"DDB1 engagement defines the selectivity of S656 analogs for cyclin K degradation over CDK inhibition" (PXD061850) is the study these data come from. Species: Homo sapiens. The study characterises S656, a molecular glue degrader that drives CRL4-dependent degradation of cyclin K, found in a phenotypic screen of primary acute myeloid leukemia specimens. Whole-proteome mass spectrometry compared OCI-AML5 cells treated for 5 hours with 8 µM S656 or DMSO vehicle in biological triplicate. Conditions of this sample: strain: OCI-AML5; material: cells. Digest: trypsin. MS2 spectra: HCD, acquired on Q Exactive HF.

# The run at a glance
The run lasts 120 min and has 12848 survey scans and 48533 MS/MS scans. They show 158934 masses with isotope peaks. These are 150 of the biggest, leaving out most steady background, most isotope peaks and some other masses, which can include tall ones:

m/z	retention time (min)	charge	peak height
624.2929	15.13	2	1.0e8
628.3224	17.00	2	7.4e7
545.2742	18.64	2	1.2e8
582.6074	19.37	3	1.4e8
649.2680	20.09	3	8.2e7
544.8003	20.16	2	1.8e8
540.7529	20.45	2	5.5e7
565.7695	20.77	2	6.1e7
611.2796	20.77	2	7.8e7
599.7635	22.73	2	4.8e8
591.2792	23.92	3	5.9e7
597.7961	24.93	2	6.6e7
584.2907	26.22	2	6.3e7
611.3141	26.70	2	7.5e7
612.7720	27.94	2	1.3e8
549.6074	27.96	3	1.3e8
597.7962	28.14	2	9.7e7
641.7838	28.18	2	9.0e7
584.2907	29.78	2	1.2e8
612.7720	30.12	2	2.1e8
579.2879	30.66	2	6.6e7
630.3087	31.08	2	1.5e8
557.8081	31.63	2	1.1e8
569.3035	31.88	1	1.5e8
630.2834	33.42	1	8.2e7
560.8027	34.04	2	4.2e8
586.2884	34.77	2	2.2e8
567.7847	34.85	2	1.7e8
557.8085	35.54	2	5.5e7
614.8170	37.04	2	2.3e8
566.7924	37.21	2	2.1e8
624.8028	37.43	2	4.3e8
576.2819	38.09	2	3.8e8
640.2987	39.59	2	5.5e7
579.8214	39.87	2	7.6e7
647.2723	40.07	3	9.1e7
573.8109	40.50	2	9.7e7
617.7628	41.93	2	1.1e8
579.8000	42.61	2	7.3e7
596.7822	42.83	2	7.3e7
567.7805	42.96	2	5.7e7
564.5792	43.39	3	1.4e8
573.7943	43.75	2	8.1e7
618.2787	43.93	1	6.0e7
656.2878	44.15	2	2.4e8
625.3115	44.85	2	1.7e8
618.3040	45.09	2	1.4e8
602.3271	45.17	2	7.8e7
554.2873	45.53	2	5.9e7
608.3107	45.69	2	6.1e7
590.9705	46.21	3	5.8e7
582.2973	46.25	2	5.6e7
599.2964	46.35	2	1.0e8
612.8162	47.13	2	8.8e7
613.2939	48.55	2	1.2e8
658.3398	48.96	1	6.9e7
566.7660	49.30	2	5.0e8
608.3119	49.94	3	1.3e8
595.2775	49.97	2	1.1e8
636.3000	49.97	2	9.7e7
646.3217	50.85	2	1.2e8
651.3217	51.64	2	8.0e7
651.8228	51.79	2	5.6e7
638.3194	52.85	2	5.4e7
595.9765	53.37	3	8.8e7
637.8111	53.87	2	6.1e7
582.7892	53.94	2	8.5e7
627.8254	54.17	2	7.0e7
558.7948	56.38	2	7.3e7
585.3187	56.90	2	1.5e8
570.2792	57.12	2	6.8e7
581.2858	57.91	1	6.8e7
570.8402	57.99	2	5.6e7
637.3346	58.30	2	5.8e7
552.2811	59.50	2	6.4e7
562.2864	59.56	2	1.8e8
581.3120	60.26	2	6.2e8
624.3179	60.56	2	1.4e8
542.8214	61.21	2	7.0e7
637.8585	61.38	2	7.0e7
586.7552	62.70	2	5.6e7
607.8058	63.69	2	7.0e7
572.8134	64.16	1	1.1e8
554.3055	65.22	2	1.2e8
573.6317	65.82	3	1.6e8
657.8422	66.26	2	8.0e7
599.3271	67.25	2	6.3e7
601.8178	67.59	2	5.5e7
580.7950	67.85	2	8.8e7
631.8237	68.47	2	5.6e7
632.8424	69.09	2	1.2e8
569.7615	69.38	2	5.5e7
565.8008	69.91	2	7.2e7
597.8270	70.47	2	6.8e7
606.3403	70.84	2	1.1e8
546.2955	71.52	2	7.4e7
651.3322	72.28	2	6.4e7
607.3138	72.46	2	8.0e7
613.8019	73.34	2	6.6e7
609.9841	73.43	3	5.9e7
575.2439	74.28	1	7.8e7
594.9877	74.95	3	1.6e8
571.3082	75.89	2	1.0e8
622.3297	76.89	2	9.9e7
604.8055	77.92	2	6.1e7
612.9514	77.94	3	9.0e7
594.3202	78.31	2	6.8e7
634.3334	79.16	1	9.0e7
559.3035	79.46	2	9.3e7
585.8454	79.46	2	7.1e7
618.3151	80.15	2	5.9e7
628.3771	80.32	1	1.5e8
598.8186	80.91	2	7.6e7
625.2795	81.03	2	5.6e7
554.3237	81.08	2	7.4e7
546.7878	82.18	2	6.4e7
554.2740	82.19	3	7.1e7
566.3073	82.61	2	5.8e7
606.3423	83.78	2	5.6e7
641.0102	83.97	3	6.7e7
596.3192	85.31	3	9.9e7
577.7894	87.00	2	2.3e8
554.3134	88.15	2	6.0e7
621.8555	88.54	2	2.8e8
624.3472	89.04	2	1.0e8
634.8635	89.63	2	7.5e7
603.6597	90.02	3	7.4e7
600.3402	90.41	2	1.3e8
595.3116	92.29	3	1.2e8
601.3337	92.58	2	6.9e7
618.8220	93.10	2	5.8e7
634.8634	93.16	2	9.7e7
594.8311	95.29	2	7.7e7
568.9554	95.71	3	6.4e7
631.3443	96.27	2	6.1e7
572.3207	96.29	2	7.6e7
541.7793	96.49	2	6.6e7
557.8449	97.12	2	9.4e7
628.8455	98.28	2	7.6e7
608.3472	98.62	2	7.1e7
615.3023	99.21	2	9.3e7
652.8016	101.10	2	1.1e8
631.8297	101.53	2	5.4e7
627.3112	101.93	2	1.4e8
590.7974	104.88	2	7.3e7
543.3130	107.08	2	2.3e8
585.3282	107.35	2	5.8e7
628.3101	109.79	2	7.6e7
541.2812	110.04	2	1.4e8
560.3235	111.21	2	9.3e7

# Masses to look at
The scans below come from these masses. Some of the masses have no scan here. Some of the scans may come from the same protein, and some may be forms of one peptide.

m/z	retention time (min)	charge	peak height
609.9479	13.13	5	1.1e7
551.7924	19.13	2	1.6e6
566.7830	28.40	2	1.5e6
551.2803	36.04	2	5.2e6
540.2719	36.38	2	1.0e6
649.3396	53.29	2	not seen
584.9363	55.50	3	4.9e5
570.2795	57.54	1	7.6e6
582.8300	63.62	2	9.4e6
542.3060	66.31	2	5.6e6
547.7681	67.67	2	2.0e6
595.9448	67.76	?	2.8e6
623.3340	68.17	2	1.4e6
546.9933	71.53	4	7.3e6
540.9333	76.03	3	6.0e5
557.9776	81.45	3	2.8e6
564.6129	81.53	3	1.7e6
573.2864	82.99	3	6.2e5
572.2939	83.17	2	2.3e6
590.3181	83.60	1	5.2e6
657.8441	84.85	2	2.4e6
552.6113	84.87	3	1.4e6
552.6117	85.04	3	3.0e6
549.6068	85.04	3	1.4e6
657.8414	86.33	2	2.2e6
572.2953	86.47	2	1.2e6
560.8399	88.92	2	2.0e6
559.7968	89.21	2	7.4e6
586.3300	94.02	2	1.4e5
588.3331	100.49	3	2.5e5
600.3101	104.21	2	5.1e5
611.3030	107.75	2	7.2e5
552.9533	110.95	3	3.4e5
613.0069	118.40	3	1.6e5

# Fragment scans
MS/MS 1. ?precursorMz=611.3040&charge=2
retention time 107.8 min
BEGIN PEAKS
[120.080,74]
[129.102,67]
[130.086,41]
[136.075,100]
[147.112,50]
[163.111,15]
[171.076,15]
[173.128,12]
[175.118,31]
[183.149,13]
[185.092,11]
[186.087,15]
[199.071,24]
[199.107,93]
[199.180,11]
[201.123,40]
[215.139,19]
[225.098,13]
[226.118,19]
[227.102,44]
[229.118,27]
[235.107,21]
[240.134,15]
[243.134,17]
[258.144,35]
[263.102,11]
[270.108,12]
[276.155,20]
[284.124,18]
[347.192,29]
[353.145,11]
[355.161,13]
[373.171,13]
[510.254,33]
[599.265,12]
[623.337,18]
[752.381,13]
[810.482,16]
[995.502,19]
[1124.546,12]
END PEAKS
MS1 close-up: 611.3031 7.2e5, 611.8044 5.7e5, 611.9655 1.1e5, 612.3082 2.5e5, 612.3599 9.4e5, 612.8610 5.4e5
Assignment: PEGSVELYAEK
ID confidence: 99%
Lower-ranked matches: none found
Source protein: Small ribosomal subunit protein uS3 (RPS3, P23396)
Interpreted peaks:
- Y immonium, 136.075
- a2, 199.107
- y1-H2O, 129.102
- y1, 147.112
- b2, 227.102
- y1-NH3, 130.086
- internal-VE-CO, 201.123
- y2-H2O, 258.144
- y4, 510.254
- y3, 347.192
- internal-VE, 229.118
- internal-YA, 235.107
- y2, 276.155
- internal-EL-CO, 215.139
- y9, 995.502
- y5, 623.337
- b3, 284.124
- internal-EL, 243.134
- internal-EGSV, 373.171
- y6, 752.381
- b6, 599.265
- y10, 1124.546
- b4-H2O, 353.145

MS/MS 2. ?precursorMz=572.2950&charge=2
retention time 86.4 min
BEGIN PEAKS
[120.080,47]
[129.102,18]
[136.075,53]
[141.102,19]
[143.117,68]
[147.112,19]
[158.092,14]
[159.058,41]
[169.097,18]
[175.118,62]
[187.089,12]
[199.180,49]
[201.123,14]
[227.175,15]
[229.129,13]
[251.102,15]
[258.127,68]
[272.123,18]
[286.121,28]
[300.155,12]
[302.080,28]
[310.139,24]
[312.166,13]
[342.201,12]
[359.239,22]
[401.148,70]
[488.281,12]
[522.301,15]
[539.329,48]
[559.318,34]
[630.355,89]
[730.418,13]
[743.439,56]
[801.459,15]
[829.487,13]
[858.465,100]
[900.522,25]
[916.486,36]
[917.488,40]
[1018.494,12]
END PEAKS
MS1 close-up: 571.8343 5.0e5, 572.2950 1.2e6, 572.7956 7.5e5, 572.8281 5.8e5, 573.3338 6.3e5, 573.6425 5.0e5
Assignment: [Delta:H(2)C(2)]-VC[Carbamidomethyl]DIAAELAR
ID confidence: 90%
Lower-ranked matches: none found
Source protein: Importin-5 (IPO5, O00410)
Interpreted peaks:
- y8, 858.465
- y6, 630.355
- b3, 401.148
- a2, 258.127
- y1, 175.118
- y7, 743.439
- y5, 559.318
- b2, 286.121
- y3, 359.239
- internal-AAE, 272.123
- y1-NH3, 158.092
- y2-NH3, 229.129
- internal-DIA, 300.155
- y9, 1018.494
- y4, 488.281

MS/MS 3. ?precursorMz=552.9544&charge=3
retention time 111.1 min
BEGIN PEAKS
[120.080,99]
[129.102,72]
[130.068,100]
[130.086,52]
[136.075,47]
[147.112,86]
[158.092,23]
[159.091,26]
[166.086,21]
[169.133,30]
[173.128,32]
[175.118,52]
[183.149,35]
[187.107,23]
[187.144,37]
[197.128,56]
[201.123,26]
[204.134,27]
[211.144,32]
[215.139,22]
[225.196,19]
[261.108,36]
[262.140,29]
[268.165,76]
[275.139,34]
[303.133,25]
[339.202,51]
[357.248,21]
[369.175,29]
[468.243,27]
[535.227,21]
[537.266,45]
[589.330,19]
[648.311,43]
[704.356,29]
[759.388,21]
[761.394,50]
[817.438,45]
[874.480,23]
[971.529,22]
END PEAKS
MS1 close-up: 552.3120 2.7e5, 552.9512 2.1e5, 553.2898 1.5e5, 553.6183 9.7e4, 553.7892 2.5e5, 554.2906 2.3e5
Assignment: [Delta:H(2)C(2)]-VAAAESMPLLLEC[Carbamidomethyl]AR
ID confidence: 90%
Lower-ranked matches: none found
Source protein: Importin-5 (IPO5, O00410)
Interpreted peaks:
- b3, 268.165
- b2, 197.128
- y1, 175.118
- b4, 339.202
- y6, 761.394
- b6-H2O, 537.266
- y5, 648.311
- a2, 169.133
- b5, 468.243
- y1-NH3, 158.092
- y7, 874.480
- y8, 971.529
- y4, 535.227

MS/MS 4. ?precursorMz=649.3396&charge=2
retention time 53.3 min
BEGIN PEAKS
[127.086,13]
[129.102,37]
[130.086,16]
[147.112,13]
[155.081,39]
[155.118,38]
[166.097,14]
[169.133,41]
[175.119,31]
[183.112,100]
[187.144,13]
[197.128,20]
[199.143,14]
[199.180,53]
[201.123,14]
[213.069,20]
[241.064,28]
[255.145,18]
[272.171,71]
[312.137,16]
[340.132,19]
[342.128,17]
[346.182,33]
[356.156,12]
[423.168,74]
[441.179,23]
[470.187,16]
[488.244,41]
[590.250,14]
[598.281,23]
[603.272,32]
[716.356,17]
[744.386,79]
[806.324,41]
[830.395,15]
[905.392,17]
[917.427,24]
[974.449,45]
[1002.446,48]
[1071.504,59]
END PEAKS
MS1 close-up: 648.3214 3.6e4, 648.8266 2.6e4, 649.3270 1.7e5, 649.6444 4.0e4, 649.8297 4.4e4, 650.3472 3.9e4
Assignment: LIPGSNLDSEPR
ID confidence: 99%
Lower-ranked matches: none found
Source protein: Protein GOLM2 (GOLM2, Q6P4E1)
Interpreted peaks:
- y2, 272.171
- y10, 1071.504
- a2, 199.180
- y9, 974.449
- y4, 488.244
- y5, 603.272
- y1, 175.119
- y8, 917.427
- y2-NH3, 255.145
- y6, 716.356
- y7, 830.395
- internal-PGSN, 356.156

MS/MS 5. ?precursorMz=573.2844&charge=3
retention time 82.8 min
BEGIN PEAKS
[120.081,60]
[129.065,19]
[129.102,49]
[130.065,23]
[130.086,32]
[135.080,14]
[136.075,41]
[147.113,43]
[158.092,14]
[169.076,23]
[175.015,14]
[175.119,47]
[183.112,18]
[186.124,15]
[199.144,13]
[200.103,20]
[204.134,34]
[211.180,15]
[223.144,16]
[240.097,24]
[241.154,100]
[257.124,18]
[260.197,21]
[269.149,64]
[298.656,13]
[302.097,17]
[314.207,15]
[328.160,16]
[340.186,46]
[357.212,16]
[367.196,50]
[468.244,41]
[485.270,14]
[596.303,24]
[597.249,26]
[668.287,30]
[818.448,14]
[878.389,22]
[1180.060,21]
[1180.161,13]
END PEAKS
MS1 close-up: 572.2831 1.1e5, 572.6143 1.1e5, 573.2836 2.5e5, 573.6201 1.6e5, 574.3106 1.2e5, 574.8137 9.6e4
Assignment: [Delta:H(2)C(2)]-ELAQQVQQVADDYGK
ID confidence: 90%
Lower-ranked matches: none found
Source protein: Probable ATP-dependent RNA helicase DDX17 (DDX17, Q92841)
Interpreted peaks:
- a2, 241.154
- b2, 269.149
- y3, 367.196
- y1-H2O, 129.102
- b3, 340.186
- y1, 147.113
- Y immonium, 136.075
- b4, 468.244
- y2, 204.134
- y1-NH3, 130.086
- y6, 668.287
- y5, 597.249
- b5, 596.303
- y8-NH3, 878.389
- internal-AQ, 200.103
- internal-QQ, 257.124
- internal-ADD, 302.097
- internal-AQQ, 328.160
- y2-H2O, 186.124

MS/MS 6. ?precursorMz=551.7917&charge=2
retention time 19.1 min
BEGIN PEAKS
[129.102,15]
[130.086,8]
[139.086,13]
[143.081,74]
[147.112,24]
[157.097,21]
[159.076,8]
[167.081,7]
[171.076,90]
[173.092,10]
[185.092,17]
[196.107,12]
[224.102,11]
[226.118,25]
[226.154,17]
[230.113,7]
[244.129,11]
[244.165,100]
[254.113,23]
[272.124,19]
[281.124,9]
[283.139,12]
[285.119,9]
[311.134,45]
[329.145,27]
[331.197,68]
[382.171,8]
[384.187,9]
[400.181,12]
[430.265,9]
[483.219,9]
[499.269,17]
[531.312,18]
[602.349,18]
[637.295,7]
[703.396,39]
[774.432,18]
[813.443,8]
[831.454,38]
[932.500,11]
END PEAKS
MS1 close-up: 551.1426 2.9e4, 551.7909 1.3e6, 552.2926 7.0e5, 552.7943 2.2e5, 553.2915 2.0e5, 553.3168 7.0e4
Assignment: [Delta:H(2)C(2)]-SGTGATATVSPK
ID confidence: 90%
Lower-ranked matches: none found
Source protein: Actin-histidine N-methyltransferase (SETD3, Q86TU7)
Interpreted peaks:
- y2, 244.165
- b2, 171.076
- a2, 143.081
- y3, 331.197
- b4-H2O, 311.134
- y7, 703.396
- y9, 831.454
- b4, 329.145
- y1, 147.112
- b3-H2O, 254.113
- internal-SP-CO, 157.097
- b3, 272.124
- y5, 531.312
- y6, 602.349
- y8, 774.432
- internal-SP, 185.092
- y2-H2O, 226.154
- y1-H2O, 129.102
- b5, 400.181
- a3, 244.129
- y10, 932.500
- internal-AT, 173.092
- y4, 430.265
- b6-H2O, 483.219
- b5-H2O, 382.171
- internal-GT, 159.076
- y1-NH3, 130.086
- y9-H2O, 813.443
- internal-TGA, 230.113
- internal-SP-H2O, 167.081

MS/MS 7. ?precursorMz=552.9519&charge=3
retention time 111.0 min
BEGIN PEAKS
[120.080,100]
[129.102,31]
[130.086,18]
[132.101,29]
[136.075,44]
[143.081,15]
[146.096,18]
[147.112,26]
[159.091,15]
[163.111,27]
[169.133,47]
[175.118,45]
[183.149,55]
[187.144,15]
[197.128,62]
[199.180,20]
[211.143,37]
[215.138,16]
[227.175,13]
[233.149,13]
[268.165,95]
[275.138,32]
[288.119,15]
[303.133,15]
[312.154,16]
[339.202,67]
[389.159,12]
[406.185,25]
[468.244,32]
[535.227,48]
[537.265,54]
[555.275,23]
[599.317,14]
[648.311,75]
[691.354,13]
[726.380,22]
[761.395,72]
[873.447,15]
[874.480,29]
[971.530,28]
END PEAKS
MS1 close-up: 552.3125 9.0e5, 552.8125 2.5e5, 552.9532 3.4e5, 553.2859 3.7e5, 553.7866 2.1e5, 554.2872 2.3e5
Same precursor as scan 3 and at about the same time. Recurring here: scan 3's b4, b5, y1, y4, y5, y6, y7 and y8.
Assignment: [Delta:H(2)C(2)]-VAAAESMPLLLEC[Carbamidomethyl]AR
ID confidence: 90%
Lower-ranked matches: none found
Source protein: Importin-5 (IPO5, O00410)
Interpreted peaks:
- b3, 268.165
- y5, 648.311
- y6, 761.395
- b4, 339.202
- b2, 197.128
- internal-PL-CO, 183.149
- b6-H2O, 537.265
- y4, 535.227
- a2, 169.133
- y1, 175.118
- internal-PL, 211.143
- b5, 468.244
- y7, 874.480
- y8, 971.530
- y3, 406.185
- b6, 555.275
- internal-PLLLEC[Carbamidomethyl], 726.380
- internal-LL-CO, 199.180
- internal-AA, 143.081
- internal-AES, 288.119
- internal-LL, 227.175
- y3-NH3, 389.159

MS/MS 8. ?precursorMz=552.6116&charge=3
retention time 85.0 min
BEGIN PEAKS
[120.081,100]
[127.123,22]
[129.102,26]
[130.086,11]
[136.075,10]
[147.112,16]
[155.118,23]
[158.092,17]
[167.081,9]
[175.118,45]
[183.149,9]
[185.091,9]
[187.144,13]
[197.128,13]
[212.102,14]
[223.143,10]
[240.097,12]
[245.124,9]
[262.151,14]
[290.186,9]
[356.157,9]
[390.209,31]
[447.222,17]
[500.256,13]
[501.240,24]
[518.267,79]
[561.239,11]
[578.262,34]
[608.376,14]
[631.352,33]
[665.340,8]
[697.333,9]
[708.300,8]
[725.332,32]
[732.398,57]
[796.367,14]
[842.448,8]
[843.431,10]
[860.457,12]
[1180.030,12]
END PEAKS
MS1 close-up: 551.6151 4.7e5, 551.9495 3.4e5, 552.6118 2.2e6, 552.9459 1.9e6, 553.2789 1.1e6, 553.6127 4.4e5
Assignment: [Delta:H(2)C(2)]-KYEMFAQTLQQSR
ID confidence: 90%
Lower-ranked matches: none found
Source protein: Transitional endoplasmic reticulum ATPase (VCP, P55072)
Interpreted peaks:
- F immonium, 120.081
- y4, 518.267
- y6, 732.398
- y1, 175.118
- b4, 578.262
- y5, 631.352
- b5, 725.332
- y3, 390.209
- y4-NH3, 501.240
- b1, 155.118
- a1, 127.123
- b3, 447.222
- y1-NH3, 158.092
- y2, 262.151
- b6, 796.367
- y4-H2O, 500.256
- y7, 860.457
- b4-NH3, 561.239
- Y immonium, 136.075
- y7-NH3, 843.431
- y2-NH3, 245.124
- a2, 290.186
- a5, 697.333
- y7-H2O, 842.448
- b5-NH3, 708.300

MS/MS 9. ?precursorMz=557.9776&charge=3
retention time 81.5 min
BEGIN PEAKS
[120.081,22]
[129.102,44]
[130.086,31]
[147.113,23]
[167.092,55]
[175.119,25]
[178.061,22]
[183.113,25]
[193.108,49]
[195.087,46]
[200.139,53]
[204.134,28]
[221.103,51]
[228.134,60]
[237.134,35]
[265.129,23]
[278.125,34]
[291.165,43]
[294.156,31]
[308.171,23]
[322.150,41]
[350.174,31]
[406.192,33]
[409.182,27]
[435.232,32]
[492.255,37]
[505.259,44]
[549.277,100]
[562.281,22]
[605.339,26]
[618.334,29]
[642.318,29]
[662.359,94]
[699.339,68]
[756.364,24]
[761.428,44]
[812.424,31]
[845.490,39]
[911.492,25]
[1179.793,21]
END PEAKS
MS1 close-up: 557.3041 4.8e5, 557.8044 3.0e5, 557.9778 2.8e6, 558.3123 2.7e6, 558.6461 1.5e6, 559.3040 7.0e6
Assignment: ISVKFDAVIGYK[Carbamidomethyl]M[Oxidation]K
ID confidence: 40%
Lower-ranked matches: anything else [60%]
Source protein: Estradiol 17-beta-dehydrogenase 11 (HSD17B11, Q8NBQ5), if the peptide is right
Interpreted peaks:
- y9 2+, 549.277
- y5, 699.339
- y1-H2O, 129.102
- y6, 812.424
- y5 2+, 350.174
- y1-NH3, 130.086
- y4, 642.318
- y7, 911.492
- b2-H2O, 183.113
- y1, 147.113
- F immonium, 120.081

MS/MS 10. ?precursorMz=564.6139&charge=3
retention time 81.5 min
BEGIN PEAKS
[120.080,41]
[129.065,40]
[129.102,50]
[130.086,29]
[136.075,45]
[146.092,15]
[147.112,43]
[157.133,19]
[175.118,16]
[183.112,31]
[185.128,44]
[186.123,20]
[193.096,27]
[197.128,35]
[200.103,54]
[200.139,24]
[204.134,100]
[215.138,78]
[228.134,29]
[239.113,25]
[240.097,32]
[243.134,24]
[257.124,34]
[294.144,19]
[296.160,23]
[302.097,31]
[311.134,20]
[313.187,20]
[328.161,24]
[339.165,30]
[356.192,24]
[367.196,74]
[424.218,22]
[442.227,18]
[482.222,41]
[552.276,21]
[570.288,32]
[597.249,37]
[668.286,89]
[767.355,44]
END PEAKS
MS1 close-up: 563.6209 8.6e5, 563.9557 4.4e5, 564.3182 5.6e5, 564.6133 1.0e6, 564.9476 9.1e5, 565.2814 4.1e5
Against scan 5, the neutral mass is about 26.01 Da lighter. Recurring here: that scan's y1, y2, y3, y5 and y6. Moved by the same mass: that scan's b2 to 243.134, b4 to 442.227, b5 to 570.288.
Assignment: ELAQQVQQVADDYGK
ID confidence: 99%
Lower-ranked matches: none found
Source protein: Probable ATP-dependent RNA helicase DDX17 (DDX17, Q92841)
Interpreted peaks:
- y2, 204.134
- y6, 668.286
- a2, 215.138
- y3, 367.196
- internal-AQ, 200.103
- y1-H2O, 129.102
- Y immonium, 136.075
- internal-LA, 185.128
- y7, 767.355
- y1, 147.112
- y4, 482.222
- y5, 597.249
- internal-QQ, 257.124
- b5, 570.288
- internal-ADD, 302.097
- internal-QV, 228.134
- y1-NH3, 130.086
- internal-QV-CO, 200.139
- b2, 243.134
- internal-QQV, 356.192
- internal-AQQ, 328.161
- b3-H2O, 296.160
- b4-H2O, 424.218
- b5-H2O, 552.276
- y2-H2O, 186.123
- internal-LAQ, 313.187
- internal-LA-CO, 157.133
- b4, 442.227

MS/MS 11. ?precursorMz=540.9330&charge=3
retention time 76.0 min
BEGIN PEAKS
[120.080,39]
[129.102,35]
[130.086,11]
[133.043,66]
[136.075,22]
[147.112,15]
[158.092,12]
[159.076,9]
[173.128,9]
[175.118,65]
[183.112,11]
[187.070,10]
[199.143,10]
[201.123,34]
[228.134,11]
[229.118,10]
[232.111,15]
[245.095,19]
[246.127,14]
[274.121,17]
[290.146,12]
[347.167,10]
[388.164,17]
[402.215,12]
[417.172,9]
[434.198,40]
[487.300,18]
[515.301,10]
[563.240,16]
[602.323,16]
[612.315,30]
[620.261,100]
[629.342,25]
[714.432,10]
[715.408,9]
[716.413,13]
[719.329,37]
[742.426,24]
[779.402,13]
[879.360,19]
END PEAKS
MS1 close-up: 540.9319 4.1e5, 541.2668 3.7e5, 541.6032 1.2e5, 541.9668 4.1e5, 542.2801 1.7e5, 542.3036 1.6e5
Assignment: KLC[Carbamidomethyl]LNIC[Carbamidomethyl]VGESGDR
ID confidence: 99%
Lower-ranked matches: none found
Source protein: Large ribosomal subunit protein uL5 (RPL11, P62913)
Interpreted peaks:
- y6, 620.261
- C(cam) immonium, 133.043
- y1, 175.118
- y4, 434.198
- y7, 719.329
- b5-NH3, 612.315
- b5, 629.342
- b6, 742.426
- y8, 879.360
- internal-C[Carbamidomethyl]LN, 388.164
- internal-LC[Carbamidomethyl], 274.121
- y5, 563.240
- internal-LC[Carbamidomethyl]-CO, 246.127
- y2, 290.146
- b3, 402.215
- y1-NH3, 158.092
- internal-LN, 228.134
- y3, 347.167
- a6, 714.432
- internal-GE, 187.070
- b4, 515.301
- internal-GE-CO, 159.076
- y4-NH3, 417.172

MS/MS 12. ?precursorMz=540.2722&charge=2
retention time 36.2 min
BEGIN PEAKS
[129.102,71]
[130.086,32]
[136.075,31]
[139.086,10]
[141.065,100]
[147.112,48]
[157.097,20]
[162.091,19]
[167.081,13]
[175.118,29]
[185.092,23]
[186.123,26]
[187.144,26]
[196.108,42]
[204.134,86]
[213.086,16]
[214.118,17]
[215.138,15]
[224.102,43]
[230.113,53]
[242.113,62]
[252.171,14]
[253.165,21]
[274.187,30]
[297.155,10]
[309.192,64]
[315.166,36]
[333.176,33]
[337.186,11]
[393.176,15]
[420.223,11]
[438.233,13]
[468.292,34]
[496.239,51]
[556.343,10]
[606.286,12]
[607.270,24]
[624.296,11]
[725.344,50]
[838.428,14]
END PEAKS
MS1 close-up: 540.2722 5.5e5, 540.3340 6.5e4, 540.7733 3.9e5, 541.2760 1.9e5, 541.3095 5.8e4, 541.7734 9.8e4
Assignment: [Delta:H(2)C(2)]-GGTLTQYEGK
ID confidence: 90%
Lower-ranked matches: none found
Source protein: UTP--glucose-1-phosphate uridylyltransferase (UGP2, Q16851)
Interpreted peaks:
- b2, 141.065
- y2, 204.134
- y1-H2O, 129.102
- b3, 242.113
- internal-TQ, 230.113
- y4, 496.239
- y6, 725.344
- y1, 147.112
- b3-H2O, 224.102
- y3-H2O, 315.166
- y3, 333.176
- y1-NH3, 130.086
- Y immonium, 136.075
- internal-TL-CO, 187.144
- y2-H2O, 186.123
- y5-NH3, 607.270
- a3, 214.118
- internal-TQY, 393.176
- internal-TL, 215.138
- y7, 838.428
- b5-H2O, 438.233
- y5-H2O, 606.286
- b4-H2O, 337.186
- y5, 624.296

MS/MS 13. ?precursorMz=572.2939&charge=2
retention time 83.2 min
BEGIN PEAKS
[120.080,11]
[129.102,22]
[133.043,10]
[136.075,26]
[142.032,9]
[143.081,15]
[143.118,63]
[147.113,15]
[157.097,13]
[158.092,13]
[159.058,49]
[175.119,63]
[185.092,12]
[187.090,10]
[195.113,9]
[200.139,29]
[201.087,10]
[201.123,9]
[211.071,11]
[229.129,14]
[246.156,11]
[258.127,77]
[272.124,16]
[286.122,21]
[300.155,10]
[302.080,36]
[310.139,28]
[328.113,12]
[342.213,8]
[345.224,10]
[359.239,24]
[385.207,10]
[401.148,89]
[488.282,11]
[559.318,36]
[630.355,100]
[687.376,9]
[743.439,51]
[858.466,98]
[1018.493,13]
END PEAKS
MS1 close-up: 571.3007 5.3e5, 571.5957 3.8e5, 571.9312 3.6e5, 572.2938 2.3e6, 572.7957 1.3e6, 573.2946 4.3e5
The same precursor as scan 2, but 3 min earlier. The peaks in common include that scan's y1, y3, y4, y5, y6, y7, y8 and y9.
Assignment: [Delta:H(2)C(2)]-VC[Carbamidomethyl]DIAAELAR
ID confidence: 90%
Lower-ranked matches: none found
Source protein: Importin-5 (IPO5, O00410)
Interpreted peaks:
- y6, 630.355
- y8, 858.466
- b3, 401.148
- a2, 258.127
- y1, 175.119
- y7, 743.439
- y5, 559.318
- y3, 359.239
- b2, 286.122
- internal-AAE, 272.124
- internal-AA, 143.081
- y2-NH3, 229.129
- y9, 1018.493
- y1-NH3, 158.092
- y2, 246.156
- y4, 488.282
- internal-IAAE, 385.207
- internal-AE, 201.087
- C(cam) immonium, 133.043
- internal-DIA, 300.155
- y3-NH3, 342.213

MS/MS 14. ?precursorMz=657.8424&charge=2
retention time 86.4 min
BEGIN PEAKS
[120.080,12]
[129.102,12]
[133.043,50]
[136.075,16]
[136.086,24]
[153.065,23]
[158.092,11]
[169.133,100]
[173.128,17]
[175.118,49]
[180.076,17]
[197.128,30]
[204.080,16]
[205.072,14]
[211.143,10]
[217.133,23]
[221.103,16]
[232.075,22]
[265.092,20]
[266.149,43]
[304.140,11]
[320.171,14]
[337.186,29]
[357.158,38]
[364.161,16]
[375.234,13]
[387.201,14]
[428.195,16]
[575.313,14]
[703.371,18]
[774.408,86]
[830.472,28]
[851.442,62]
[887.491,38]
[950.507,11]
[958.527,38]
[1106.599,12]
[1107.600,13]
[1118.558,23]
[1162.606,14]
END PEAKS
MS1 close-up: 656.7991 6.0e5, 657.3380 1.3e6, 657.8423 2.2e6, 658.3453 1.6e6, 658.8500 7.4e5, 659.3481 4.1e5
Assignment: [Delta:H(2)C(2)]-GLC[Carbamidomethyl]AIAQAESLR
ID confidence: 85%
Lower-ranked matches: anything else [15%]
Source protein: Small ribosomal subunit protein uS3 (RPS3, P23396)
Interpreted peaks:
- a2, 169.133
- y7, 774.408
- C(cam) immonium, 133.043
- y1, 175.118
- y8, 887.491
- y9, 958.527
- b3, 357.158
- b2, 197.128
- y10, 1118.558
- internal-C[Carbamidomethyl]A, 232.075
- y6, 703.371
- internal-C[Carbamidomethyl]A-CO, 204.080
- b4, 428.195
- y5, 575.313
- y3, 375.234
- y1-NH3, 158.092

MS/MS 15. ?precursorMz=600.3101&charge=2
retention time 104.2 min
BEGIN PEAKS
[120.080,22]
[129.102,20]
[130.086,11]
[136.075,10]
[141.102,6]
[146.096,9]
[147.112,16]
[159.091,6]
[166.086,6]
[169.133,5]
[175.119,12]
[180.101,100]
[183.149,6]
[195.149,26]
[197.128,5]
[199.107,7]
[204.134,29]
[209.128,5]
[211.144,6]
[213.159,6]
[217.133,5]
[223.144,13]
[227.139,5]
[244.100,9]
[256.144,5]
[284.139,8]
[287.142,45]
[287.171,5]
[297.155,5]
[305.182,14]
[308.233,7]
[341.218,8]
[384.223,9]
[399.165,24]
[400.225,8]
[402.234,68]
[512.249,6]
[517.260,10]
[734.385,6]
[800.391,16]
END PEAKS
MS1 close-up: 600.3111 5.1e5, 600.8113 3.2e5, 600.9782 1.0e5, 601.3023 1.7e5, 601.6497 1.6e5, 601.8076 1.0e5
Assignment: [Delta:H(2)C(2)]-IM[Oxidation]LPWDPTGK
ID confidence: 90%
Lower-ranked matches: none found
Source protein: Small ribosomal subunit protein uS3 (RPS3, P23396)
Interpreted peaks:
- y4, 402.234
- b2, 287.142
- y2, 204.134
- internal-PWD, 399.165
- y1-H2O, 129.102
- y7, 800.391
- y1, 147.112
- y3, 305.182
- b2-CH4SO, 223.144
- y1-NH3, 130.086
- y5, 517.260
- y4-H2O, 384.223
- b3, 400.225
- internal-PW, 284.139
- internal-PT, 199.107
- internal-LP-CO, 183.149
- b6-CH4SO, 734.385
- internal-LPWD, 512.249
- internal-LP, 211.144
- W immonium, 159.091
- internal-PW-CO, 256.144
- y3-H2O, 287.171

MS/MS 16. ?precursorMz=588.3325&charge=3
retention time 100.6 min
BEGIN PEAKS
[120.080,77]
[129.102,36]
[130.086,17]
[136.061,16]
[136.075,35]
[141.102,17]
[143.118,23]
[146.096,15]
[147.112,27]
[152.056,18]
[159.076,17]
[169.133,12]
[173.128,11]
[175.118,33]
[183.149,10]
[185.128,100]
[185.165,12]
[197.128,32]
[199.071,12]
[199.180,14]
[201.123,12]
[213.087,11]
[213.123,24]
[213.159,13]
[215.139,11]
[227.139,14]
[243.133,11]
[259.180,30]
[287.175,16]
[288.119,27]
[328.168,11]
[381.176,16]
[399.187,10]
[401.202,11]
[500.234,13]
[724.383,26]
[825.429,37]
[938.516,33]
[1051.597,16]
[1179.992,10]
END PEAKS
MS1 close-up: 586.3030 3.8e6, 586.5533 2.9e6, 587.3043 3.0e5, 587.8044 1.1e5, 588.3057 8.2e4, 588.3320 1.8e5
Assignment: [Delta:H(2)C(2)]-SVTGEIVLITGAGHGIGR
ID confidence: 35%
Lower-ranked matches: anything else [65%]
Source protein: Estradiol 17-beta-dehydrogenase 11 (HSD17B11, Q8NBQ5), if the peptide is right
Interpreted peaks:
- a2, 185.128
- y9, 825.429
- y10, 938.516
- y1, 175.118
- internal-TGE, 288.119
- y8, 724.383
- b2, 213.123
- y11, 1051.597
- b5, 500.234
- internal-TGEI, 401.202

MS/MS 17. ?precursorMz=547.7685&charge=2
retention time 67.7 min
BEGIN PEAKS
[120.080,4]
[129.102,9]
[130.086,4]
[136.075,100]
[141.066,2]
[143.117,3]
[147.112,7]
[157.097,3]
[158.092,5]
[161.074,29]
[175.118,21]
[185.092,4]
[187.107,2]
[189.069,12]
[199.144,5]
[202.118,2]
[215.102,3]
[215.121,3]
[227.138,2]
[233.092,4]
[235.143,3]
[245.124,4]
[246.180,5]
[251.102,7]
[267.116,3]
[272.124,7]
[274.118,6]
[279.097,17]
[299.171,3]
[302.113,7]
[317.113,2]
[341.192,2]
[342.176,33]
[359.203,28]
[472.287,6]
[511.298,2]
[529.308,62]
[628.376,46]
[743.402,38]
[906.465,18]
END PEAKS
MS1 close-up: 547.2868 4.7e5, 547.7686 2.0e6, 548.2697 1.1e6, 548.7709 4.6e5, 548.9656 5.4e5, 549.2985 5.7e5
Assignment: GMYDVGLPSR
ID confidence: 99%
Lower-ranked matches: none found
Source protein: UDP-N-acetylhexosamine pyrophosphorylase (UAP1, Q16222)
Interpreted peaks:
- Y immonium, 136.075
- y5, 529.308
- y6, 628.376
- y7, 743.402
- y3-NH3, 342.176
- a2, 161.074
- y3, 359.203
- y1, 175.118
- y8, 906.465
- internal-YD, 279.097
- b2, 189.069
- internal-VG-CO, 129.102
- internal-DVG, 272.124
- internal-YD-CO, 251.102
- y4, 472.287
- y1-NH3, 158.092
- internal-PS, 185.092
- y2-NH3, 245.124
- internal-VG, 157.097
- internal-DV, 215.102
- internal-DV-CO, 187.107
- y5-H2O, 511.298
- y3-H2O, 341.192

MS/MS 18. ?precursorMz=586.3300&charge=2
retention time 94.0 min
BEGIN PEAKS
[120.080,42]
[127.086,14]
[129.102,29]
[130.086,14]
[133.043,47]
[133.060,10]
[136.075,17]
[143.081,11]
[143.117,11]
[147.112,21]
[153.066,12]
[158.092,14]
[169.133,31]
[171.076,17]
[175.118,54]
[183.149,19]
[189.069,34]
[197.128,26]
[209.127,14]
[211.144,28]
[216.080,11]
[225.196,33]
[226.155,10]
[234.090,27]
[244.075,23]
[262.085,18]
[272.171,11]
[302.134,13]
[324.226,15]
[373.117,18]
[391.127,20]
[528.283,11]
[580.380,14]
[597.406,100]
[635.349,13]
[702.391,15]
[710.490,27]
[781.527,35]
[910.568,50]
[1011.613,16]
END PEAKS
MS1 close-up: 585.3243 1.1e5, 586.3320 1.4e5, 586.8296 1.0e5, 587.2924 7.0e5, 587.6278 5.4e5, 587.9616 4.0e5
Assignment: C[Carbamidomethyl]TEALPLLVR
ID confidence: 99%
Lower-ranked matches: none found
Source protein: Importin-5 (IPO5, O00410)
Interpreted peaks:
- y5, 597.406
- y1, 175.118
- y8, 910.568
- a1, 133.043
- y7, 781.527
- internal-LP, 211.144
- y6, 710.490
- a2, 234.090
- b2-H2O, 244.075
- b3, 391.127
- internal-LP-CO, 183.149
- b2, 262.085
- b3-H2O, 373.117
- y9, 1011.613
- internal-LPL, 324.226
- y5-NH3, 580.380
- y1-NH3, 158.092
- internal-TEA, 302.134

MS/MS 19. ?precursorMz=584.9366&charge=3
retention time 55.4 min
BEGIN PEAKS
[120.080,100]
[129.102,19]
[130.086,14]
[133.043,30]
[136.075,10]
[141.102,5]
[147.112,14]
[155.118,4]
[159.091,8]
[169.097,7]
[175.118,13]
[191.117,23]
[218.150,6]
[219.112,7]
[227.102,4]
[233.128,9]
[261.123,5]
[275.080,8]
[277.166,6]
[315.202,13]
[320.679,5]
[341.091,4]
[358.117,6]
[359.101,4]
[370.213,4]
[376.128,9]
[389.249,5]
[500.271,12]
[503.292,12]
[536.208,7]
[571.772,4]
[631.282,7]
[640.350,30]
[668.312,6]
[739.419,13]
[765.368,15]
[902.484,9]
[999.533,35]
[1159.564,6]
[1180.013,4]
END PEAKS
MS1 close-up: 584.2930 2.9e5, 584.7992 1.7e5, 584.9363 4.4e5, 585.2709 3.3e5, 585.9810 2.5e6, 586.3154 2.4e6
Assignment: FAC[Carbamidomethyl]NTC[Carbamidomethyl]PYVHNITR
ID confidence: 99%
Lower-ranked matches: none found
Source protein: DNA-directed RNA polymerase III subunit RPC10 (POLR3K, Q9Y2Y1)
Interpreted peaks:
- F immonium, 120.080
- y8, 999.533
- C(cam) immonium, 133.043
- y5, 640.350
- a2, 191.117
- y6, 739.419
- y1, 175.118
- y8 2+, 500.271
- y4, 503.292
- Y immonium, 136.075
- internal-PY-CO, 233.128
- y7, 902.484
- internal-C[Carbamidomethyl]NT, 376.128
- internal-C[Carbamidomethyl]N, 275.080
- b2, 219.112
- y9, 1159.564
- internal-C[Carbamidomethyl]NT-H2O, 358.117
- internal-PY, 261.123
- y3, 389.249
- y5 2+, 320.679
- y6 2+, 370.213
- y9-NH3 2+, 571.772

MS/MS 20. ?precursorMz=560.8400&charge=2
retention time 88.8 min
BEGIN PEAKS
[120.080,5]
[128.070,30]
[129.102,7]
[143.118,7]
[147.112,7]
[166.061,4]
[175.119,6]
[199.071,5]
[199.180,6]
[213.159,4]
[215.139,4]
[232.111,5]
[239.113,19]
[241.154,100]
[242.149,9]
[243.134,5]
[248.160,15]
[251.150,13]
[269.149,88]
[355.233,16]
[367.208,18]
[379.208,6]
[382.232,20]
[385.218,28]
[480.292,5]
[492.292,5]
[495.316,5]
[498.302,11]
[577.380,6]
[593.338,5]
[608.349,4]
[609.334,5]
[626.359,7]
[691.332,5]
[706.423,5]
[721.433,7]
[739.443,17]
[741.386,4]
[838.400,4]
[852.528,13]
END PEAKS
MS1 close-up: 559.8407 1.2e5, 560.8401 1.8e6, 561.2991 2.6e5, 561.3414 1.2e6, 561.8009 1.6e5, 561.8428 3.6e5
Assignment: [Delta:H(2)C(2)]-LEILQIHTK
ID confidence: 90%
Lower-ranked matches: none found
Source protein: Transitional endoplasmic reticulum ATPase (VCP, P55072)
Interpreted peaks:
- a2, 241.154
- b2, 269.149
- y3, 385.218
- b3, 382.232
- internal-HT, 239.113
- y3-H2O, 367.208
- y6, 739.443
- internal-ILQ, 355.233
- y2, 248.160
- internal-IH, 251.150
- y7, 852.528
- y4, 498.302
- internal-LQ, 242.149
- y1-H2O, 129.102
- y5, 626.359
- y6-H2O, 721.433
- y1, 147.112
- internal-QIH, 379.208
- internal-LQIH, 492.292
- y4-H2O, 480.292
- y5-NH3, 609.334
- b4, 495.316
- internal-EI, 243.134
- internal-EI-CO, 215.139
- y5-H2O, 608.349

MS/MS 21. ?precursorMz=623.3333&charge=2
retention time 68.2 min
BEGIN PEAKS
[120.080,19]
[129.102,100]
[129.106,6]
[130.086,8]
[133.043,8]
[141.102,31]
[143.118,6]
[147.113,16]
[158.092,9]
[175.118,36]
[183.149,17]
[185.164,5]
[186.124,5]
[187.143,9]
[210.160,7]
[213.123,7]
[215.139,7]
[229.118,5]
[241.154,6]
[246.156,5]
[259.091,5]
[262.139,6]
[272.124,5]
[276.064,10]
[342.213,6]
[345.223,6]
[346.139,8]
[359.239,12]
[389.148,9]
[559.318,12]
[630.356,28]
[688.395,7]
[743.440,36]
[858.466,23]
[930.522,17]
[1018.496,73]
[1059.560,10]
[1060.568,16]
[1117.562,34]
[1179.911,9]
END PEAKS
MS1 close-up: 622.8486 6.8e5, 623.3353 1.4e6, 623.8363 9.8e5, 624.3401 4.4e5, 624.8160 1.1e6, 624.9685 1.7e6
Against scan 2, the neutral mass is about 102.08 Da heavier. The peaks in common include scan 2's y1, y3, y5, y6, y7, y8 and y9.
Assignment: KVC[Carbamidomethyl]DIAAELAR
ID confidence: 99%
Lower-ranked matches: none found
Source protein: Importin-5 (IPO5, O00410)
Interpreted peaks:
- y9, 1018.496
- y7, 743.440
- y1, 175.118
- y10, 1117.562
- y6, 630.356
- y8, 858.466
- y3, 359.239
- y5, 559.318
- internal-C[Carbamidomethyl]D, 276.064
- y1-NH3, 158.092
- internal-C[Carbamidomethyl]DI, 389.148
- C(cam) immonium, 133.043
- b2-H2O, 210.160
- y3-NH3, 342.213
- internal-AAE, 272.124
- internal-DI, 229.118
- y2, 246.156

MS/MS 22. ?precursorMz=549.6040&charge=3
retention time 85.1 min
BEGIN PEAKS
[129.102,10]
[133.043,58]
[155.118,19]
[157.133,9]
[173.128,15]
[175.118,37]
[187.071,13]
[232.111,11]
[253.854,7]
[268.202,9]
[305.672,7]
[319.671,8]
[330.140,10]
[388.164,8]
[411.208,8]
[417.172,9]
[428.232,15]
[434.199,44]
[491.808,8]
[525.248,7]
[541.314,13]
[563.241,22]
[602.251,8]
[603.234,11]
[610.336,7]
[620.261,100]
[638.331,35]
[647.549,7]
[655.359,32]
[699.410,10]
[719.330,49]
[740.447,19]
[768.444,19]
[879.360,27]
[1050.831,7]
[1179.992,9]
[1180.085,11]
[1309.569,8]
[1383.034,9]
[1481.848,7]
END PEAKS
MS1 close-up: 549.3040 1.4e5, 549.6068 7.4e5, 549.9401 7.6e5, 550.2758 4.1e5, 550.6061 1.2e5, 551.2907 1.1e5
Against scan 11, this peptide measures about 26.01 Da heavier. Recurring here: that scan's y1, y4, y5, y6, y7 and y8. Moved by the same mass: that scan's b3 to 428.232, b4 to 541.314, b5 to 655.359, b6 to 768.444.
Assignment: [Delta:H(2)C(2)]-KLC[Carbamidomethyl]LNIC[Carbamidomethyl]VGESGDR
ID confidence: 90%
Lower-ranked matches: none found
Source protein: Large ribosomal subunit protein uL5 (RPL11, P62913)
Interpreted peaks:
- y6, 620.261
- C(cam) immonium, 133.043
- y7, 719.330
- y4, 434.199
- y1, 175.118
- b5-NH3, 638.331
- b5, 655.359
- y8, 879.360
- y5, 563.241
- a6, 740.447
- b6, 768.444
- b1, 155.118
- b3, 428.232
- internal-GE, 187.071
- b4, 541.314
- y6-NH3, 603.234
- y3-NH3, 330.140
- b2, 268.202
- y4-NH3, 417.172
- internal-C[Carbamidomethyl]LN, 388.164
- b3-NH3, 411.208
- y6-H2O, 602.251
- b5-NH3 2+, 319.671

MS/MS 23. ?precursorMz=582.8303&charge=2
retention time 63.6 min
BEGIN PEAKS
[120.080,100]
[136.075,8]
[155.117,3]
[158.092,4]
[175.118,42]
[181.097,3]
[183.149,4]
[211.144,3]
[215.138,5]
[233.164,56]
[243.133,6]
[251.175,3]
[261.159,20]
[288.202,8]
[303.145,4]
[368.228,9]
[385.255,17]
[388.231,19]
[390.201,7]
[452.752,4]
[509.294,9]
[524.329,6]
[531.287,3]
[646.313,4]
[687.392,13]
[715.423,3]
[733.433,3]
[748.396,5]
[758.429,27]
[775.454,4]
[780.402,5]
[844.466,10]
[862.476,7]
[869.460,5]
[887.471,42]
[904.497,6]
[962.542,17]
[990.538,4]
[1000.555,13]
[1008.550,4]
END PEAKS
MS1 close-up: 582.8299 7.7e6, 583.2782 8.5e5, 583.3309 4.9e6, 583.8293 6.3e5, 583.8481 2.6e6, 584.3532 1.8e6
Assignment: FLEAYRPIR
ID confidence: 99%
Lower-ranked matches: none found
Source protein: Transitional endoplasmic reticulum ATPase (VCP, P55072)
Interpreted peaks:
- F immonium, 120.080
- a2, 233.164
- y1, 175.118
- y7-NH3, 887.471
- y6-NH3, 758.429
- b2, 261.159
- y6 2+, 388.231
- y3, 385.255
- a8, 962.542
- y5-NH3, 687.392
- y8-NH3, 1000.555
- y3-NH3, 368.228
- y8 2+, 509.294
- y2, 288.202
- Y immonium, 136.075
- b3, 390.201
- y7, 904.497
- y4-NH3, 524.329
- internal-LE, 243.133
- b6, 780.402
- internal-LE-CO, 215.138
- internal-PI-CO, 183.149
- y7 2+, 452.752
- y6, 775.454
- y1-NH3, 158.092
- b8, 990.538
- internal-PI, 211.144

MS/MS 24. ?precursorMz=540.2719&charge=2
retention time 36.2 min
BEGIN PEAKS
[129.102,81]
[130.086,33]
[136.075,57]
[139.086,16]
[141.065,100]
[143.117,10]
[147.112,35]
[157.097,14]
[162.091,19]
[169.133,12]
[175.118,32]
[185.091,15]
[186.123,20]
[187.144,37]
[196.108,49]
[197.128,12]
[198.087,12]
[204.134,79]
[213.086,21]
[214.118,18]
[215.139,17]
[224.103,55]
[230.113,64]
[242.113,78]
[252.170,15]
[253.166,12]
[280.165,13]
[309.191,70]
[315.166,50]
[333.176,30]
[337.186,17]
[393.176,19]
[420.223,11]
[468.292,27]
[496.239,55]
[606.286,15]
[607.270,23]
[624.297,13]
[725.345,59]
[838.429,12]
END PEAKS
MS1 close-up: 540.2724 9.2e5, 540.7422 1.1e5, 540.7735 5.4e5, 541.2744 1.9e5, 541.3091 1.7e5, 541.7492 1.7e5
The same precursor as scan 12 and at about the same time. Recurring here: that scan's b3, y1, y2, y3, y4, y5, y6 and y7.
Assignment: [Delta:H(2)C(2)]-GGTLTQYEGK
ID confidence: 90%
Lower-ranked matches: none found
Source protein: UTP--glucose-1-phosphate uridylyltransferase (UGP2, Q16851)
Interpreted peaks:
- b2, 141.065
- y1-H2O, 129.102
- y2, 204.134
- b3, 242.113
- internal-TQ, 230.113
- y6, 725.345
- Y immonium, 136.075
- b3-H2O, 224.103
- y4, 496.239
- y3-H2O, 315.166
- internal-TL-CO, 187.144
- y1, 147.112
- y1-NH3, 130.086
- y3, 333.176
- y5-NH3, 607.270
- y2-H2O, 186.123
- internal-TQY, 393.176
- a3, 214.118
- internal-TL, 215.139
- b4-H2O, 337.186
- y5-H2O, 606.286
- y5, 624.297
- y7, 838.429
- internal-TL-H2O, 197.128

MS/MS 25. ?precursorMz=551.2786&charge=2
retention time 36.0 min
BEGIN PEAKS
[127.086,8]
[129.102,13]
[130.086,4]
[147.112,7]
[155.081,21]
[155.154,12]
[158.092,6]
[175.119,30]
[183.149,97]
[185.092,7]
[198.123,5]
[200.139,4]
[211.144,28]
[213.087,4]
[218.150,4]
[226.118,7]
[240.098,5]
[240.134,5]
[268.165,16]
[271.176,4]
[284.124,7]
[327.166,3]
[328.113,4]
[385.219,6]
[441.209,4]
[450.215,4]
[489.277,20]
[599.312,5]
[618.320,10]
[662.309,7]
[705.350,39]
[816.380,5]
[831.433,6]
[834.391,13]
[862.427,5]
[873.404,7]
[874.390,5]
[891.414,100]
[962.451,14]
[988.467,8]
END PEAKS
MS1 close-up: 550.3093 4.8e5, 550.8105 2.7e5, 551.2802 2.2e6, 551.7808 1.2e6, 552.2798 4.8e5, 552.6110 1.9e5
Assignment: [Delta:H(2)C(2)]-LAGESESNLR
ID confidence: 75%
Lower-ranked matches: anything else [25%]
Source protein: Transitional endoplasmic reticulum ATPase (VCP, P55072), if the peptide is right
Interpreted peaks:
- y8, 891.414
- a2, 183.149
- y6, 705.350
- y1, 175.119
- b2, 211.144
- y4, 489.277
- b3, 268.165
- y9, 962.451
- y7, 834.391
- y5, 618.320
- y8-H2O, 873.404
- y1-NH3, 158.092
- y3-NH3, 385.219
- y8-NH3, 874.390
- y7-H2O, 816.380
- y2-NH3, 271.176

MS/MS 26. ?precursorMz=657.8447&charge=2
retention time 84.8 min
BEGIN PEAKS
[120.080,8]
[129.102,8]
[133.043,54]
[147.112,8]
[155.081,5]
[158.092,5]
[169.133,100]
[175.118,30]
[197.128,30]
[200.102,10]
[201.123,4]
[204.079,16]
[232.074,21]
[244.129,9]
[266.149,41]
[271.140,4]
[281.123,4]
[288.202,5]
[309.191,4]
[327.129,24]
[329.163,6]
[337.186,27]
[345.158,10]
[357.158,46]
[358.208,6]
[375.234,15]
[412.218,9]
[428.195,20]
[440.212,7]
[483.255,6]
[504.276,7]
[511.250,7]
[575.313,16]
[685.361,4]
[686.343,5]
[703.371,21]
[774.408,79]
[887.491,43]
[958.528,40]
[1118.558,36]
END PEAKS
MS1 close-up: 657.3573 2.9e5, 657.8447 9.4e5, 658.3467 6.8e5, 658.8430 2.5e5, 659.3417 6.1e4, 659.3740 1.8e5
The same precursor as scan 14, but 2 min earlier. The peaks in common include that scan's y1, y3, y5, y6, y7, y8, y9 and y10.
Assignment: [Delta:H(2)C(2)]-GLC[Carbamidomethyl]AIAQAESLR
ID confidence: 85%
Lower-ranked matches: anything else [15%]
Source protein: Small ribosomal subunit protein uS3 (RPS3, P23396)
Interpreted peaks:
- a2, 169.133
- y7, 774.408
- C(cam) immonium, 133.043
- b3, 357.158
- y8, 887.491
- y9, 958.528
- y10, 1118.558
- b2, 197.128
- y1, 175.118
- y6, 703.371
- internal-C[Carbamidomethyl]A, 232.074
- b4, 428.195
- internal-C[Carbamidomethyl]A-CO, 204.079
- y5, 575.313
- y3, 375.234
- internal-AQ, 200.102
- internal-LC[Carbamidomethyl]A, 345.158
- y4, 504.276
- a3, 329.163
- y3-NH3, 358.208
- y2, 288.202
- y6-NH3, 686.343
- y1-NH3, 158.092
- internal-SL, 201.123
- internal-AQA, 271.140
- y6-H2O, 685.361

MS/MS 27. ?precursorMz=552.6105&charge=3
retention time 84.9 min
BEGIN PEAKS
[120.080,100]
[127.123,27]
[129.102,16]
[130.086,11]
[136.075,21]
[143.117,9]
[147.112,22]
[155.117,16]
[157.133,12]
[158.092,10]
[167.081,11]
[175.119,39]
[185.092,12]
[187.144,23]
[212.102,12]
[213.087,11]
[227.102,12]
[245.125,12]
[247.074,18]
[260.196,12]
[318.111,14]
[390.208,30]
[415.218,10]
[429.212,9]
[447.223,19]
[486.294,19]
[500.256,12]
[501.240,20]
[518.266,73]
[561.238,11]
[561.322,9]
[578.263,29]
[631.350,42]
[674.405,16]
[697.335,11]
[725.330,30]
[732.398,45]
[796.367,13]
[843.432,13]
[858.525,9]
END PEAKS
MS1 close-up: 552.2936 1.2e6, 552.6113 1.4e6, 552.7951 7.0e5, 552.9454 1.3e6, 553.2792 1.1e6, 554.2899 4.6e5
Same precursor as scan 8 and at about the same time. The peaks in common include scan 8's b4, b5, b6, y1, y3, y4, y5 and y6.
Assignment: [Delta:H(2)C(2)]-KYEMFAQTLQQSR
ID confidence: 90%
Lower-ranked matches: none found
Source protein: Transitional endoplasmic reticulum ATPase (VCP, P55072)
Interpreted peaks:
- F immonium, 120.080
- y4, 518.266
- y6, 732.398
- y5, 631.350
- y1, 175.119
- b5, 725.330
- y3, 390.208
- b4, 578.263
- a1, 127.123
- Y immonium, 136.075
- y4-NH3, 501.240
- b3, 447.223
- b1, 155.117
- b6, 796.367
- y7-NH3, 843.432
- y4-H2O, 500.256
- y2-NH3, 245.125
- a5, 697.335
- b4-NH3, 561.238
- y1-NH3, 158.092
- b3-H2O, 429.212

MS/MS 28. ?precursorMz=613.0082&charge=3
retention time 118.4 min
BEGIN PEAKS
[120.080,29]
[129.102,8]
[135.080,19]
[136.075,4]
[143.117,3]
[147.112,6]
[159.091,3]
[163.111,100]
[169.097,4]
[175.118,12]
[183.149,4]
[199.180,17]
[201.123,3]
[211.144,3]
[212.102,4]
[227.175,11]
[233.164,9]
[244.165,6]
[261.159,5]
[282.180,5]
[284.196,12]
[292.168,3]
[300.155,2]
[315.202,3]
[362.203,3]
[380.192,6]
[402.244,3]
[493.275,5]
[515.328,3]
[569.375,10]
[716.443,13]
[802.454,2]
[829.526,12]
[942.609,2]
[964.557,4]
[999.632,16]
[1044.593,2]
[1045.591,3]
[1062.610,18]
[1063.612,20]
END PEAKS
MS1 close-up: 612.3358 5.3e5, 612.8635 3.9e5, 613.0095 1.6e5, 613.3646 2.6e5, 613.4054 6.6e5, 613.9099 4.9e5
Assignment: [Delta:H(2)C(2)]-NAPAIIFIDELDAIAPK
ID confidence: 40%
Lower-ranked matches: anything else [60%]
Source protein: Transitional endoplasmic reticulum ATPase (VCP, P55072), if the peptide is right
Interpreted peaks:
- F immonium, 120.080
- y1-H2O, 129.102
- y2, 244.165
- y1, 147.112
- b4, 380.192
- b5, 493.275
- b2, 212.102
- y3, 315.202

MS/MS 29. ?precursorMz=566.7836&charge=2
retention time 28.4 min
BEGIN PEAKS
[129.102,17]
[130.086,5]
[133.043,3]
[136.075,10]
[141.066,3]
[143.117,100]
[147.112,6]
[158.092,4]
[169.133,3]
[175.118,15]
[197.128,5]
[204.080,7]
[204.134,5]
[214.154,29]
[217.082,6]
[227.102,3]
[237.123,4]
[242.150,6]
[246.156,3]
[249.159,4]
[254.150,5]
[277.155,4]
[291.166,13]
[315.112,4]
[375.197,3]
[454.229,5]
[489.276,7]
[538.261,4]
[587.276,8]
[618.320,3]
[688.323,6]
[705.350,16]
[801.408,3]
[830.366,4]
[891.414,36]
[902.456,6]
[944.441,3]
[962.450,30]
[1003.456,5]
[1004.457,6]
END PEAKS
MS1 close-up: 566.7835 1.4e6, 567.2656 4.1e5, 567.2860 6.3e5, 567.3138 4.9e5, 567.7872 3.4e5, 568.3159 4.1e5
Assignment: [Carbamidomethyl]-LAGESESNLR
ID confidence: 80%
Lower-ranked matches: anything else [20%]
Source protein: Transitional endoplasmic reticulum ATPase (VCP, P55072), if the peptide is right
Interpreted peaks:
- a1, 143.117
- y8, 891.414
- y9, 962.450
- a2, 214.154
- y6, 705.350
- y1, 175.118
- y4, 489.276
- b2, 242.150
- y6-NH3, 688.323
- internal-ES, 217.082
- y1-NH3, 158.092
- y5, 618.320
- y9-H2O, 944.441

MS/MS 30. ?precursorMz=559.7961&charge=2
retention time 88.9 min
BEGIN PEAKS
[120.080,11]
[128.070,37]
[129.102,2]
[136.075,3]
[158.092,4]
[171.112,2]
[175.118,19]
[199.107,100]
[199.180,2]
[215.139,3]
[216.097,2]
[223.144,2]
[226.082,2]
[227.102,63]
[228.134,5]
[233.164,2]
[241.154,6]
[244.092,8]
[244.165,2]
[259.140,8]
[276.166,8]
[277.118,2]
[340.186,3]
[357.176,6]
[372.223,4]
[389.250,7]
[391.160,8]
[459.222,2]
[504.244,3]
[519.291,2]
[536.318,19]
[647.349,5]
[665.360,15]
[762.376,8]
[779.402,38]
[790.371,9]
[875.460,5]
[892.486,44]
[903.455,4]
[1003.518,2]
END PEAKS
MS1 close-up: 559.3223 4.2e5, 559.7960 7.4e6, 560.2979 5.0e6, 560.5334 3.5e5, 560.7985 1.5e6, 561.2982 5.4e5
Assignment: [Delta:H(2)C(2)]-AELNEFLTR
ID confidence: 85%
Lower-ranked matches: anything else [15%]
Source protein: Small ribosomal subunit protein uS3 (RPS3, P23396)
Interpreted peaks:
- a2, 199.107
- b2, 227.102
- y7, 892.486
- y6, 779.402
- y1, 175.118
- y4, 536.318
- y5, 665.360
- F immonium, 120.080
- y2-NH3, 259.140
- internal-NEF, 391.160
- internal-NE, 244.092
- y6-NH3, 762.376
- y2, 276.166
- y3, 389.250
- internal-ELN, 357.176
- y7-NH3, 875.460
- y5-H2O, 647.349
- internal-LN, 228.134
- y1-NH3, 158.092
- y3-NH3, 372.223
- internal-LNEF, 504.244
- b3, 340.186
- internal-LT, 215.139
- y8-H2O, 1003.518
- internal-EF, 277.118
- y4-NH3, 519.291
- internal-NE-CO, 216.097
- internal-NE-H2O, 226.082

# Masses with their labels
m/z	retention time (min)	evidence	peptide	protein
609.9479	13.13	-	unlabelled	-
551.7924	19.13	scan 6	[Delta:H(2)C(2)]-SGTGATATVSPK	SETD3
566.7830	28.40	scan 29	[Carbamidomethyl]-LAGESESNLR (uncertain)	VCP, if the peptide is right
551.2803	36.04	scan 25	[Delta:H(2)C(2)]-LAGESESNLR (uncertain)	VCP, if the peptide is right
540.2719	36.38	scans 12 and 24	[Delta:H(2)C(2)]-GGTLTQYEGK	UGP2
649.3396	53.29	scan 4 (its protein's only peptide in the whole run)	LIPGSNLDSEPR	GOLM2 (rests on one peptide)
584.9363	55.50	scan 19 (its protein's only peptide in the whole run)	FAC[Carbamidomethyl]NTC[Carbamidomethyl]PYVHNITR	POLR3K (rests on one peptide)
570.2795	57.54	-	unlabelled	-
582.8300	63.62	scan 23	FLEAYRPIR	VCP
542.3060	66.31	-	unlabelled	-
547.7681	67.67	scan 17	GMYDVGLPSR	UAP1
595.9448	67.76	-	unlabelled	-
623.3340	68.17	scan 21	KVC[Carbamidomethyl]DIAAELAR	IPO5
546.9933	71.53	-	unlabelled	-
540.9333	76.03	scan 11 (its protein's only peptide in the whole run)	KLC[Carbamidomethyl]LNIC[Carbamidomethyl]VGESGDR	RPL11 (rests on one peptide)
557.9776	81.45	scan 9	ISVKFDAVIGYK[Carbamidomethyl]M[Oxidation]K (only a guess)	HSD17B11, if the peptide is right
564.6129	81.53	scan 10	ELAQQVQQVADDYGK	DDX17
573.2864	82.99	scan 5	[Delta:H(2)C(2)]-ELAQQVQQVADDYGK	DDX17
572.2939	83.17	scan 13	[Delta:H(2)C(2)]-VC[Carbamidomethyl]DIAAELAR	IPO5
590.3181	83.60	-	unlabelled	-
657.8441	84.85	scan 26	[Delta:H(2)C(2)]-GLC[Carbamidomethyl]AIAQAESLR	RPS3
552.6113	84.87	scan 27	[Delta:H(2)C(2)]-KYEMFAQTLQQSR	VCP
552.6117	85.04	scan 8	[Delta:H(2)C(2)]-KYEMFAQTLQQSR	VCP
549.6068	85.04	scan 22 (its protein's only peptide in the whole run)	[Delta:H(2)C(2)]-KLC[Carbamidomethyl]LNIC[Carbamidomethyl]VGESGDR	RPL11 (rests on one peptide)
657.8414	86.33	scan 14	[Delta:H(2)C(2)]-GLC[Carbamidomethyl]AIAQAESLR	RPS3
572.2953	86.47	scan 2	[Delta:H(2)C(2)]-VC[Carbamidomethyl]DIAAELAR	IPO5
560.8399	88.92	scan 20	[Delta:H(2)C(2)]-LEILQIHTK	VCP
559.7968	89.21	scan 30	[Delta:H(2)C(2)]-AELNEFLTR	RPS3
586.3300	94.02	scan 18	C[Carbamidomethyl]TEALPLLVR	IPO5
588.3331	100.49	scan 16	[Delta:H(2)C(2)]-SVTGEIVLITGAGHGIGR (only a guess)	HSD17B11, if the peptide is right
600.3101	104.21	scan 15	[Delta:H(2)C(2)]-IM[Oxidation]LPWDPTGK	RPS3
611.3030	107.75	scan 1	PEGSVELYAEK	RPS3
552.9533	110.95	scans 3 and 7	[Delta:H(2)C(2)]-VAAAESMPLLLEC[Carbamidomethyl]AR	IPO5
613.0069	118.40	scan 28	[Delta:H(2)C(2)]-NAPAIIFIDELDAIAPK (only a guess)	VCP, if the peptide is right

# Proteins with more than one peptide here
- Scans 1, 14, 15, 26 and 30: 4 peptides of Small ribosomal subunit protein uS3 (RPS3, P23396). These scans cover residues 19-27, 80-90, 95-106 and 188-197 of its 243 residues.
- Scans 2, 3, 7, 13, 18 and 21: 4 peptides of Importin-5 (IPO5, O00410). These scans cover residues 108-118, 721-735 and 944-953 of its 1097 residues.
- Scans 8, 20, 23 and 27: 3 peptides of Transitional endoplasmic reticulum ATPase (VCP, P55072). These scans cover residues 139-147, 378-386 and 754-766 of its 806 residues. Scans 25, 28 and 29 may belong here too.